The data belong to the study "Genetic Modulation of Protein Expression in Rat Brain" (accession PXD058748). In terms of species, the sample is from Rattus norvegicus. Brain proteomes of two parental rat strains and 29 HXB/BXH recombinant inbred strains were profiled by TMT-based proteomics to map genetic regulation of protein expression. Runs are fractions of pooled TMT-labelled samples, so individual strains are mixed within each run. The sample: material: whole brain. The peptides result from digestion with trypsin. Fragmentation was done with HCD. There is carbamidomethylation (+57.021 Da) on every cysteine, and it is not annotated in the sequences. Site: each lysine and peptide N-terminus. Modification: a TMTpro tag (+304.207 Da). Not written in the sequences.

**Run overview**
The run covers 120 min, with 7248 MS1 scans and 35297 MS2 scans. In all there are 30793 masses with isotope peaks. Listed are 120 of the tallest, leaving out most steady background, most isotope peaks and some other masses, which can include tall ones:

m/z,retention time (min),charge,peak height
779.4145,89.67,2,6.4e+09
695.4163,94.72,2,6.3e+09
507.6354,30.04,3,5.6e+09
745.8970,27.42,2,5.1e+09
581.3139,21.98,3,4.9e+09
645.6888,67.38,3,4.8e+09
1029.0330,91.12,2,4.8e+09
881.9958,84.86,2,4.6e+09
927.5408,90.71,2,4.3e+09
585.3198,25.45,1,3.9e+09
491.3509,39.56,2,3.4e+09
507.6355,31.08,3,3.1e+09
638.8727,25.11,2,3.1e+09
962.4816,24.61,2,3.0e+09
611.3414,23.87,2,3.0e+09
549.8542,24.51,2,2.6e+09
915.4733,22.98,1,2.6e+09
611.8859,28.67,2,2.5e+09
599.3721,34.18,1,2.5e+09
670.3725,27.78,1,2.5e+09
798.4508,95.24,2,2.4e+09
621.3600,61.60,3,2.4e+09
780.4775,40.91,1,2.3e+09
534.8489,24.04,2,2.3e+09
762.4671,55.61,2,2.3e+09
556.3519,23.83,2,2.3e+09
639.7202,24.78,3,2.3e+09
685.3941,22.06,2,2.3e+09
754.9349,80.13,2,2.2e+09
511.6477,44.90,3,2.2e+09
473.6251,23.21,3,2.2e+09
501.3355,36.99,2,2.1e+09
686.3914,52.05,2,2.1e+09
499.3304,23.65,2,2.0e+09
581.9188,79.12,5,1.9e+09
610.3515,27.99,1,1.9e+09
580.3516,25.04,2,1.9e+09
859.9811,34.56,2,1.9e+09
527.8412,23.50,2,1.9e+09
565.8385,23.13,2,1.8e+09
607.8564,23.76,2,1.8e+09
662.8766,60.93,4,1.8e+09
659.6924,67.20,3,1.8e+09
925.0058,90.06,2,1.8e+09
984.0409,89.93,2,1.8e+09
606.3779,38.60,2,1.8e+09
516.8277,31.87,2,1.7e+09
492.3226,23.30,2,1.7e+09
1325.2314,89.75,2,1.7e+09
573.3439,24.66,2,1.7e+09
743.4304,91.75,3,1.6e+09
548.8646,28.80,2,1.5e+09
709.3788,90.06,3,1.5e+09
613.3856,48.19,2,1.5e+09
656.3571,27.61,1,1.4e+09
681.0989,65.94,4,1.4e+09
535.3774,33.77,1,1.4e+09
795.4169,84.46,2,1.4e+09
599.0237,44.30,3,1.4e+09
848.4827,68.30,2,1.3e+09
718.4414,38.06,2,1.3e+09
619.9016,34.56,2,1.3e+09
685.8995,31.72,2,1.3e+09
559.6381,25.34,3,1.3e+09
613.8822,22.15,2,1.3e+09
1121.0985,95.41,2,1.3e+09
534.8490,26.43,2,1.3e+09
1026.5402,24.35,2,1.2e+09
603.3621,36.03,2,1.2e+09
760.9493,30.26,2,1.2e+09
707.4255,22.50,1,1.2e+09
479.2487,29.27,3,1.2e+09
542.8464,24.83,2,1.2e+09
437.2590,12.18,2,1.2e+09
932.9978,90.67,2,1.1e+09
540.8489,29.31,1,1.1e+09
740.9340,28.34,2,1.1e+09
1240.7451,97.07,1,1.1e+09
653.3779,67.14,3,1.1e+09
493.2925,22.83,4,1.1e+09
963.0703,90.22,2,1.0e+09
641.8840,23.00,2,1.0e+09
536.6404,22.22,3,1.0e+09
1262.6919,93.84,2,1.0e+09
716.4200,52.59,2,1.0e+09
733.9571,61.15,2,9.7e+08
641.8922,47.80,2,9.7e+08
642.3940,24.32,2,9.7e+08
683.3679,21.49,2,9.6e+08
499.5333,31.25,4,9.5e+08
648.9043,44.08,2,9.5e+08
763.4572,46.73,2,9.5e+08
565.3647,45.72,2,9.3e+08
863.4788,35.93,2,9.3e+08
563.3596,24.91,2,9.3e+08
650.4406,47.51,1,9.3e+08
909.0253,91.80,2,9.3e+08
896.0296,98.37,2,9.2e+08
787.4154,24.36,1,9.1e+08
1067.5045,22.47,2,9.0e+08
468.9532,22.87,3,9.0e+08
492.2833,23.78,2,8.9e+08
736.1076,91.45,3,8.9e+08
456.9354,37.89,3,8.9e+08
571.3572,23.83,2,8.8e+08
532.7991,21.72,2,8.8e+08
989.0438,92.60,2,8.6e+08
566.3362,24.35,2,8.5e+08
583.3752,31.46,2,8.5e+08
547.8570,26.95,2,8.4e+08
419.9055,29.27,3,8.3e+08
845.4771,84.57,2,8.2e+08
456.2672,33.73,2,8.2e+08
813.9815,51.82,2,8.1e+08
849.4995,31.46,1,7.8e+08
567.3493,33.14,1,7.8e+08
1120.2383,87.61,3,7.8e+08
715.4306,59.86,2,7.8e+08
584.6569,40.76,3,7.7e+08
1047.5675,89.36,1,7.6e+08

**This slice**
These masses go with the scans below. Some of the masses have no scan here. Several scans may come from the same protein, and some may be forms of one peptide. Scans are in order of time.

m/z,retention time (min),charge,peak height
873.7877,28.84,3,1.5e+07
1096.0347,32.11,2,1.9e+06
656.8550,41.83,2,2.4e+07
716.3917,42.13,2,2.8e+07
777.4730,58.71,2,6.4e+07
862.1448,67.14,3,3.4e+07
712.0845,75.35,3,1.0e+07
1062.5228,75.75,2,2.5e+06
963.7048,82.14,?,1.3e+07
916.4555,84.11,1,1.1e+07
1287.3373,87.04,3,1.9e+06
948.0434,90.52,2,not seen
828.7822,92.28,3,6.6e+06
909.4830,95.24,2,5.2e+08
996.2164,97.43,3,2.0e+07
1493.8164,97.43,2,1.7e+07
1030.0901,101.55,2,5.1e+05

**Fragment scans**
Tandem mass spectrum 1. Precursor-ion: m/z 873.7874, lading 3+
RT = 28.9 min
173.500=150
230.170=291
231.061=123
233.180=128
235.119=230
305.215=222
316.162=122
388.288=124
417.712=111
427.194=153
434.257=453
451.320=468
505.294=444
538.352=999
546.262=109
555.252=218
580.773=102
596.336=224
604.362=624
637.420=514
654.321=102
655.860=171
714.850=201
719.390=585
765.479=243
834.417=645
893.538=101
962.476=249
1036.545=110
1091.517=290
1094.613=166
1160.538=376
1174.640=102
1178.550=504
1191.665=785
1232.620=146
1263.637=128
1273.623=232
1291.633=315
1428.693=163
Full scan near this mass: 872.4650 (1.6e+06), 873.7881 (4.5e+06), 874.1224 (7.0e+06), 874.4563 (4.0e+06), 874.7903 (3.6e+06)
Best hit: EAVDDQESLHPSNQQVSK
Conf.: very high
From: Secretogranin-1 (Chgb, O35314)
Identified fragments: y1 = 451.32; y2 = 538.35; y3 = 637.42; y4 = 765.48; y5 = 893.54; y7 = 1094.61; y8 = 1191.67; y8^2 = 596.34; b1 = 434.26; b2 = 505.29; b3 = 604.36; b4 = 719.39; b5 = 834.42; b6 = 962.48; b7 = 1091.52; b8 = 1178.55; b9 = 1291.63; b10 = 1428.69; b10^2 = 714.85; y8-NH3 = 1174.64; y9-H2O^2 = 655.86; b8-H2O = 1160.54; b9-H2O = 1273.62; a9 = 1263.64; int DD = 231.06; int HP = 235.12; int PSNQ = 427.19; int PSNQQ = 555.25; int PSNQQV = 654.32; whole tag = 305.22

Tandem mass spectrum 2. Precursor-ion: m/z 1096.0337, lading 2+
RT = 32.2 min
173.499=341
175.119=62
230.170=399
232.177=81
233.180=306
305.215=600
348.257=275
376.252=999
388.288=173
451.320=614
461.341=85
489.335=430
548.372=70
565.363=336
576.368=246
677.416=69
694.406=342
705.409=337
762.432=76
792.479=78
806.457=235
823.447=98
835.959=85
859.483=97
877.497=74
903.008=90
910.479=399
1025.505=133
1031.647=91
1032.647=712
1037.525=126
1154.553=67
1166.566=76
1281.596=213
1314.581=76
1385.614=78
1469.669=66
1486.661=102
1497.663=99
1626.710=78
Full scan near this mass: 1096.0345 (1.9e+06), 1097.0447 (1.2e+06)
Best hit: ALSETACEDSEENK
Conf.: very high
From: Volume-regulated anion channel subunit LRRC8D (Lrrc8d, Q5U308)
Identified fragments: y1 = 451.32; y2 = 565.36; y3 = 694.41; y4 = 823.45; y5 = 910.48; y6 = 1025.51; y7 = 1154.55; y8 = 1314.58; y9 = 1385.61; y10 = 1486.66; b1 = 376.25; b2 = 489.34; b3 = 576.37; b4 = 705.41; b5 = 806.46; b6 = 877.50; b7 = 1037.53; b8 = 1166.57; b9 = 1281.60; b11 = 1497.66; b12 = 1626.71; b6-H2O = 859.48; a1 = 348.26; a2 = 461.34; a3 = 548.37; a4 = 677.42; a11 = 1469.67; whole tag = 305.22

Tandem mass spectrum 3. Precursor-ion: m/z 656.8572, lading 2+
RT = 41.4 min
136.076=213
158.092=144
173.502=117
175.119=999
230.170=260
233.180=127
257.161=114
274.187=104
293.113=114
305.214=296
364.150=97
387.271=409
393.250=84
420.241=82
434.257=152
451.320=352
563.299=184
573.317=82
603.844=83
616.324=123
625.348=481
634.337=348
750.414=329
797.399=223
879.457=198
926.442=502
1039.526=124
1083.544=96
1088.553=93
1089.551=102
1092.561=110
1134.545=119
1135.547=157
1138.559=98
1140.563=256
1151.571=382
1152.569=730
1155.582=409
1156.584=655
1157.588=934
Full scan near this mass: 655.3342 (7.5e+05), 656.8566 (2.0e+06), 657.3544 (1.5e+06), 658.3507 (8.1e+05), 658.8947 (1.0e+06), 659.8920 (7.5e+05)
Best hit: EEAYELVR
Conf.: very high
From: N(alpha)-acetyltransferase 15, NatA auxiliary subunit (Naa15, D3ZD89)
Identified fragments: y1 = 175.12; y2 = 274.19; y3 = 387.27; y6 = 750.41; y7 = 879.46; b1 = 434.26; b2 = 563.30; b3 = 634.34; b4 = 797.40; b5 = 926.44; b6 = 1039.53; y1-NH3 = 158.09; y2-NH3 = 257.16; b3-H2O = 616.32; int EAY = 364.15; Y immonium = 136.08; whole tag = 305.21

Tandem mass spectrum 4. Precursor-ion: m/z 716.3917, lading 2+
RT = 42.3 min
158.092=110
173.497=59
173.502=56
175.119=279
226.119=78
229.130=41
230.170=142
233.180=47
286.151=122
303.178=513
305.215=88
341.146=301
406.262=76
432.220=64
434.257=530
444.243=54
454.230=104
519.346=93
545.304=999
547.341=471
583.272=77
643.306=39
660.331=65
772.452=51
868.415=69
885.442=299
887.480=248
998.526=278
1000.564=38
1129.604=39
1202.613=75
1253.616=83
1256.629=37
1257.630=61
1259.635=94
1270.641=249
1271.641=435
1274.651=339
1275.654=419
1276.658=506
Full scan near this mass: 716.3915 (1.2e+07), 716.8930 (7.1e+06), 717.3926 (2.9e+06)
Best hit: ELPQDLEGAR
Conf.: very high
From: Triple functional domain protein (Trio, F1M0Z1)
Identified fragments: y1 = 175.12; y3 = 303.18; y4 = 432.22; y5 = 545.30; y6 = 660.33; y8 = 885.44; y9 = 998.53; b1 = 434.26; b2 = 547.34; b4 = 772.45; b5 = 887.48; b6 = 1000.56; b7 = 1129.60; y1-NH3 = 158.09; y2-NH3 = 229.13; y3-NH3 = 286.15; y6-NH3 = 643.31; y8-NH3 = 868.42; a1 = 406.26; a2 = 519.35; int PQ = 226.12; int PQD = 341.15; int LPQD = 454.23; int PQDLE = 583.27; whole tag = 305.22

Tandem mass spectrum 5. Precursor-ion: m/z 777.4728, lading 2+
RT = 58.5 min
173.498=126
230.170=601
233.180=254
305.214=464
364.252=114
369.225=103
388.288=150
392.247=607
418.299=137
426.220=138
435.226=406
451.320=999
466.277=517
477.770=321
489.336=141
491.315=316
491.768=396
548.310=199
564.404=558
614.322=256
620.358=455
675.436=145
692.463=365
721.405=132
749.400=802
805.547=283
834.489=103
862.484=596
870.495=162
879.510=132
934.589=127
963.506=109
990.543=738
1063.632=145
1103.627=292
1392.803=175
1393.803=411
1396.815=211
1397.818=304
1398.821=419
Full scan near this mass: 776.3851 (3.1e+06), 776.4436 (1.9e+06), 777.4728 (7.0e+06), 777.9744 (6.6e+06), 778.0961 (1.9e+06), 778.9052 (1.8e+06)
Best hit: SVEELQLK
Conf.: very high
From: CAP-Gly domain-containing linker protein 1 (Clip1, Q9JK25)
Identified fragments: y1 = 451.32; y2 = 564.40; y3 = 692.46; y4 = 805.55; y5 = 934.59; y6 = 1063.63; b1 = 392.25; b2 = 491.32; b3 = 620.36; b4 = 749.40; b5 = 862.48; b6 = 990.54; b7 = 1103.63; y3-NH3 = 675.44; a1 = 364.25; a4 = 721.41; a5 = 834.49; whole tag = 305.21
Likely interfering peptide: LASQGDSIGSQLGPIHPPPR (3+), giving y3 = 369.23; y4 = 466.28; b2 = 489.34; y8 = 870.50; b7 = 963.51

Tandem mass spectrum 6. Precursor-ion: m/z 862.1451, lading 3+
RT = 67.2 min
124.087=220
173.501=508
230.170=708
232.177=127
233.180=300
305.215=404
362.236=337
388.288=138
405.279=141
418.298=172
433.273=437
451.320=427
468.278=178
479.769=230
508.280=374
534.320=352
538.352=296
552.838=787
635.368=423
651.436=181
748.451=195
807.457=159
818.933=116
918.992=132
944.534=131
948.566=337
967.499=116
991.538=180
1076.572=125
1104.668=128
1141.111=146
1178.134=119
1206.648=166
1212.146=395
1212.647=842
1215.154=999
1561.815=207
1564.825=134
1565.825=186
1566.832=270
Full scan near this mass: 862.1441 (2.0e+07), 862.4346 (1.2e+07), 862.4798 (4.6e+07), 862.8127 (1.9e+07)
Best hit: GATTIDGAGFGIDRPAELSK
Conf.: very high
From: SURP and G-patch domain-containing protein 1 (Sugp1, Q68FU8)
Identified fragments: y1 = 451.32; y2 = 538.35; y3 = 651.44; y6 = 948.57; y7 = 1104.67; y7^2 = 552.84; y15^2 = 918.99; y18^2 = 1076.57; b1 = 362.24; b2 = 433.27; b3 = 534.32; b4 = 635.37; b5 = 748.45; b8 = 991.54; b14^2 = 818.93; b17^2 = 967.50; a2 = 405.28; whole tag = 305.22

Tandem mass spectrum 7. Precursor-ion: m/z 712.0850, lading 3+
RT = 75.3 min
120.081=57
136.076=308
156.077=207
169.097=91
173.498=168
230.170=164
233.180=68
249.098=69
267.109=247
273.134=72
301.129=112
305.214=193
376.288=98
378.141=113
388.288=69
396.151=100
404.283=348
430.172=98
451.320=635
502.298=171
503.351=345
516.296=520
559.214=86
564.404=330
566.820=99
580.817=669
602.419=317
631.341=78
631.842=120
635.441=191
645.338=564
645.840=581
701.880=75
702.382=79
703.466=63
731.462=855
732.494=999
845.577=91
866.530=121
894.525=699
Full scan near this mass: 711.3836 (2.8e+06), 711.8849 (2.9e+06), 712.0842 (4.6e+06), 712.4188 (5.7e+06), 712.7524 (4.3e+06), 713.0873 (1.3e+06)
Best hit: VVVEYHEELPALK
Conf.: very high
From: Nuclear cap-binding protein subunit 3 (Ncbp3, D3ZXL5)
Identified fragments: y1 = 451.32; y2 = 564.40; y3 = 635.44; y4 = 732.49; y5 = 845.58; b1 = 404.28; b2 = 503.35; b3 = 602.42; b4 = 731.46; b5 = 894.53; b6^2 = 516.30; b7^2 = 580.82; b8^2 = 645.34; b9^2 = 701.88; a1 = 376.29; a4 = 703.47; a5 = 866.53; int PA = 169.10; int HE-H2O = 249.10; int HE = 267.11; int YH-CO = 273.13; int YH = 301.13; int HEE-H2O = 378.14; int HEE = 396.15; int EYH = 430.17; int EYHE = 559.21; Y immonium = 136.08; whole tag = 305.21; b8^2 iso1 = 645.84; b9^2 iso1 = 702.38

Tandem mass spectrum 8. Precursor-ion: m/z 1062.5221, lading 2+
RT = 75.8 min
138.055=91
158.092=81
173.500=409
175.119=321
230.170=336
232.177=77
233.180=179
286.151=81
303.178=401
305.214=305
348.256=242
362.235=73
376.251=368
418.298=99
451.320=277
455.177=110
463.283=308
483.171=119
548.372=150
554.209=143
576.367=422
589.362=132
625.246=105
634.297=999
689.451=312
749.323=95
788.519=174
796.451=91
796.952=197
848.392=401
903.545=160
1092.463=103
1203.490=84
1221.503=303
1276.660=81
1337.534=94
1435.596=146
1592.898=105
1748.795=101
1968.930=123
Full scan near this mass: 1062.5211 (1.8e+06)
Best hit: ASLLVDEEDVDAMEQR
Conf.: very high
From: Nuclear pore complex protein Nup98-Nup96 (Nup98, P49793)
Identified fragments: y1 = 175.12; y2 = 303.18; y5 = 634.30; y6 = 749.32; y7 = 848.39; y9 = 1092.46; y10 = 1221.50; y12 = 1435.60; y15 = 1748.80; b1 = 376.25; b2 = 463.28; b3 = 576.37; b4 = 689.45; b5 = 788.52; b6 = 903.55; b9 = 1276.66; y1-NH3 = 158.09; y2-NH3 = 286.15; y10-H2O = 1203.49; a1 = 348.26; a3 = 548.37; whole tag = 305.21

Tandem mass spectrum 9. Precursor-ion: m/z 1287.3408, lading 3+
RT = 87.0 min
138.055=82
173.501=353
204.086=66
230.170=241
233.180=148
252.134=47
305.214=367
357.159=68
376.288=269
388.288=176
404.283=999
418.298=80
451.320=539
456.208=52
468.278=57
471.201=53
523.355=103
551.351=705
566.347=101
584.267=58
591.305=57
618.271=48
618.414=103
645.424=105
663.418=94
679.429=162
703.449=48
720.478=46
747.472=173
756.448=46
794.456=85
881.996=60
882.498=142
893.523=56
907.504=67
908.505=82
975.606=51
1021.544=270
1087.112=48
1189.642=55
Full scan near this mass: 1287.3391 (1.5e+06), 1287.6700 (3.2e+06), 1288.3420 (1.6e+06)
Best hit: VFPVCNPATGEQVCEVQEADKVDIDK
Conf.: very high
From: Retinal dehydrogenase 2 (Aldh1a2, Q63639)
Identified fragments: y1 = 451.32; y2 = 566.35; y3 = 679.43; y4 = 794.46; y5 = 893.52; y6^2 = 663.42; y8^2 = 756.45; b1 = 404.28; b2 = 551.35; b4 = 747.47; b5 = 907.50; b6 = 1021.54; b8 = 1189.64; a1 = 376.29; a2 = 523.36; int PVC = 357.16; int PATGE = 456.21; int PVCN = 471.20; int PATGEQ = 584.27; whole tag = 305.21

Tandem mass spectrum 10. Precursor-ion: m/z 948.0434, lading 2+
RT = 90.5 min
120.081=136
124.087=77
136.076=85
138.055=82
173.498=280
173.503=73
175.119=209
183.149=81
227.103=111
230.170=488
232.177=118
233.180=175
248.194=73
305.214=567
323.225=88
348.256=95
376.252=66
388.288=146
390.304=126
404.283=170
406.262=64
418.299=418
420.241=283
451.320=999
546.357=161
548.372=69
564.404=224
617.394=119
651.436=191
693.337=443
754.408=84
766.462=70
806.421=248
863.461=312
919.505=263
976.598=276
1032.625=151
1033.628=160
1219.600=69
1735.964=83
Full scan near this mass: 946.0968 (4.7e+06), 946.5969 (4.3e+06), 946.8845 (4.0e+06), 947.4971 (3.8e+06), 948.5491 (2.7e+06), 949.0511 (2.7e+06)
Best hit: LQAMDPEEILK
Conf.: high
From: RNA polymerase II-associated protein 1 (Rpap1, Q3T1I9)
Identified fragments: y1 = 451.32; y2 = 564.40; y6 = 1032.63; b1 = 418.30; b2 = 546.36; b3 = 617.39; b5 = 863.46; a1 = 390.30; whole tag = 305.21; y6 iso1 = 1033.63
Likely interfering peptide: DSADLLPLDSLK (2+), giving y3 = 651.44; b4 = 693.34; y4 = 766.46; b5 = 806.42; b6 = 919.51; y6 = 976.60

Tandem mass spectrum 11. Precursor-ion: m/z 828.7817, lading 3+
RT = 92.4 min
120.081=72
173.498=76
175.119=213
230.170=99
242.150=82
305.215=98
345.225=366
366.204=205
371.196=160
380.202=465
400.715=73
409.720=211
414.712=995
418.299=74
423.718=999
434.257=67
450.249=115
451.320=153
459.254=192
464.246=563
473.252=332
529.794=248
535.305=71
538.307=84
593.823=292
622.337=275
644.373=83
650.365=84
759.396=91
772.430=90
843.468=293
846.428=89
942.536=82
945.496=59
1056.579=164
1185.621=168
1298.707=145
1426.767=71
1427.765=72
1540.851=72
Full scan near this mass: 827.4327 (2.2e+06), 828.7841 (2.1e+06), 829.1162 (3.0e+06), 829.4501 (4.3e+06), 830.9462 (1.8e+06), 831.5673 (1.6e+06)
Best hit: ETSHSVLQLENVAQALDAVR
Conf.: very high
From: FYVE and coiled-coil domain-containing protein 1 (Fyco1, D3Z9D2)
Identified fragments: y1 = 175.12; y3 = 345.23; y6 = 644.37; y7 = 772.43; y8 = 843.47; y9 = 942.54; y10 = 1056.58; y11 = 1185.62; y12 = 1298.71; y13 = 1426.77; b1 = 434.26; b2 = 535.31; b3 = 622.34; b4 = 759.40; b4^2 = 380.20; b5 = 846.43; b5^2 = 423.72; b6 = 945.50; b6^2 = 473.25; b7^2 = 529.79; b8^2 = 593.82; b9^2 = 650.37; b4-H2O^2 = 371.20; b5-H2O^2 = 414.71; b6-H2O^2 = 464.25; int LQ = 242.15; whole tag = 305.22; y13 iso1 = 1427.77

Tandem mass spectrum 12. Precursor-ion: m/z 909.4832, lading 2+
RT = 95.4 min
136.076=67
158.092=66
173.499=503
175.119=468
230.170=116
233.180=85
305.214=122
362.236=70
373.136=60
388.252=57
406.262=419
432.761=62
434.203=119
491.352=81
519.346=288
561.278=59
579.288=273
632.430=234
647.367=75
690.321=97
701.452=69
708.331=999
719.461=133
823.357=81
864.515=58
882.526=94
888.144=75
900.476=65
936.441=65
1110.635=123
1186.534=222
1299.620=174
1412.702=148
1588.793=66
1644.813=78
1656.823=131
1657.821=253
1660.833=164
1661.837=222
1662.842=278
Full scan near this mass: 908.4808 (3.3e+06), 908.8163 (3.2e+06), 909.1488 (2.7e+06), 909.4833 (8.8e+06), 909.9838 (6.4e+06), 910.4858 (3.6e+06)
Best hit: TIISYIDEQFER
Conf.: very high
From: Septin-2 (Septin2, Q91Y81)
Identified fragments: y1 = 175.12; y4 = 579.29; y5 = 708.33; y6 = 823.36; y7 = 936.44; y9 = 1186.53; y10 = 1299.62; y11 = 1412.70; b1 = 406.26; b2 = 519.35; b3 = 632.43; b4 = 719.46; b5 = 882.53; b7 = 1110.64; y1-NH3 = 158.09; y3-NH3 = 434.20; y4-H2O = 561.28; y5-H2O = 690.32; b4-H2O = 701.45; b5-H2O = 864.52; a2 = 491.35; parent-H2O^2 = 900.48; int DEQ = 373.14; Y immonium = 136.08; whole tag = 305.21

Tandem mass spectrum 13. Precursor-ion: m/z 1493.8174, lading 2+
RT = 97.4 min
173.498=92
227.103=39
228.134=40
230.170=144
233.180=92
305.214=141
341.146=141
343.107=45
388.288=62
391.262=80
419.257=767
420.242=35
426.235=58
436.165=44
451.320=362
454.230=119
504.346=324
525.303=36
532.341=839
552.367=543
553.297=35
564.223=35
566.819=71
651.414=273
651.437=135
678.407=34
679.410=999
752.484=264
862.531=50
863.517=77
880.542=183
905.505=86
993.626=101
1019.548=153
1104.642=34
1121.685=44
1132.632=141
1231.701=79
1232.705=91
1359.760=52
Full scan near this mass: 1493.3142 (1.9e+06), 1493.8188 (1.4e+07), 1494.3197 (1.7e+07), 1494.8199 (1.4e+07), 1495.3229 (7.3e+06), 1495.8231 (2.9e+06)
Best hit: NLFPENLVQACFQQIQTVTK
Conf.: very high
From: Excitatory amino acid transporter 2 (Slc1a2, P31596)
Identified fragments: y1 = 451.32; y2 = 552.37; y3 = 651.44; y4 = 752.48; y5 = 880.54; y6 = 993.63; y7 = 1121.69; b1 = 419.26; b2 = 532.34; b3 = 679.41; b5 = 905.51; b6 = 1019.55; b7 = 1132.63; b8 = 1231.70; b9 = 1359.76; y5-H2O = 862.53; y5-NH3 = 863.52; a1 = 391.26; a2 = 504.35; a3 = 651.41; a7 = 1104.64; int PE = 227.10; int NL = 228.13; int PEN = 341.15; int CFQ = 436.17; int PENL = 454.23; int PENLV = 553.30; int CFQQ = 564.22; whole tag = 305.21; b8 iso1 = 1232.71

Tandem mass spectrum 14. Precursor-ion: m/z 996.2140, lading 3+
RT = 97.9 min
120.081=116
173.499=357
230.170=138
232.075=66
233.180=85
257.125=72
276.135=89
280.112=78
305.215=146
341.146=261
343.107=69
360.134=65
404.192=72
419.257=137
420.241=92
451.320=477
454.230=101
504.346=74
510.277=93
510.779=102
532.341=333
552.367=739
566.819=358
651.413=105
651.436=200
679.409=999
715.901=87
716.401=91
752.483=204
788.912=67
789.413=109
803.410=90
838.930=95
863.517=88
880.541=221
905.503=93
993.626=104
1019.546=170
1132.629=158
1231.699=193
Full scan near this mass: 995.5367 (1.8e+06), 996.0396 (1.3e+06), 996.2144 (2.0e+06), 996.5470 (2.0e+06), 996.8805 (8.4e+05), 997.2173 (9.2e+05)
Same neutral mass as scan 13, in a different charge state. The peaks in common include that scan's b7, b8, y1, y2, y3, y4, y5 and y6.
Best hit: NLFPENLVQACFQQIQTVTK
Conf.: very high
From: Excitatory amino acid transporter 2 (Slc1a2, P31596)
Identified fragments: y1 = 451.32; y2 = 552.37; y3 = 651.44; y4 = 752.48; y5 = 880.54; y6 = 993.63; b1 = 419.26; b2 = 532.34; b3 = 679.41; b5 = 905.50; b6 = 1019.55; b7 = 1132.63; b8 = 1231.70; y5-NH3 = 863.52; a2 = 504.35; a3 = 651.41; int AC = 232.08; int QQ = 257.13; int FQ = 276.14; int PEN = 341.15; int QAC = 360.13; int FQQ = 404.19; int PENL = 454.23; F immonium = 120.08; whole tag = 305.22

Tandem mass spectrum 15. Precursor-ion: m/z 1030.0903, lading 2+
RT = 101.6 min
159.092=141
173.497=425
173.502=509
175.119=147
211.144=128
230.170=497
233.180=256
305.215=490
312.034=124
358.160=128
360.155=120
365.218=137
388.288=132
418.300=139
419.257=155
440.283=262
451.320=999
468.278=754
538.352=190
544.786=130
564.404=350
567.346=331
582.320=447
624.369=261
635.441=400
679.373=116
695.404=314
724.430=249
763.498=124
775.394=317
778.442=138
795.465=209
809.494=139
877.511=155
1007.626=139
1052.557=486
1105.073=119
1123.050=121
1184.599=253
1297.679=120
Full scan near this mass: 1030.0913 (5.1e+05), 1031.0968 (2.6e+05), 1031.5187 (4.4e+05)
Best hit: YVGALEDMLQALK
Conf.: very high
From: Vesicle transport protein USE1 (Use1, A0A8I6A1D9)
Identified fragments: y1 = 451.32; y2 = 564.40; y3 = 635.44; y4 = 763.50; y6 = 1007.63; b1 = 468.28; b2 = 567.35; b3 = 624.37; b4 = 695.40; b7 = 1052.56; a1 = 440.28; int LED = 358.16; whole tag = 305.22

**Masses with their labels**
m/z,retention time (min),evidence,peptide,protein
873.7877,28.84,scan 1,EAVDDQESLHPSNQQVSK,Chgb
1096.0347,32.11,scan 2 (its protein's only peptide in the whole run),ALSETACEDSEENK,Lrrc8d (rests on one peptide)
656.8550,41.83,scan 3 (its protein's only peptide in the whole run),EEAYELVR,Naa15 (rests on one peptide)
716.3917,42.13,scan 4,ELPQDLEGAR,Trio
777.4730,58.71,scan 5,SVEELQLK,Clip1
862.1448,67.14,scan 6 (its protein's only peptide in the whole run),GATTIDGAGFGIDRPAELSK,Sugp1 (rests on one peptide)
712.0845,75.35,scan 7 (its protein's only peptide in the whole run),VVVEYHEELPALK,Ncbp3 (rests on one peptide)
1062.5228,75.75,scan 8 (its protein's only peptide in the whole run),ASLLVDEEDVDAMEQR,Nup98 (rests on one peptide)
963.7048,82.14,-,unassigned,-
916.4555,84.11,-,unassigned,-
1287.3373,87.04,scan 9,VFPVCNPATGEQVCEVQEADKVDIDK,Aldh1a2
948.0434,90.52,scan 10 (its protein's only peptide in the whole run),LQAMDPEEILK,Rpap1 (rests on one peptide)
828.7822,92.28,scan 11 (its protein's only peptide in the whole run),ETSHSVLQLENVAQALDAVR,Fyco1 (rests on one peptide)
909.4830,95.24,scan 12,TIISYIDEQFER,Septin2
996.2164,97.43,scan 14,NLFPENLVQACFQQIQTVTK,Slc1a2
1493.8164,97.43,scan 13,NLFPENLVQACFQQIQTVTK,Slc1a2
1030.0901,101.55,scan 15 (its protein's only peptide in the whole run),YVGALEDMLQALK,Use1 (rests on one peptide)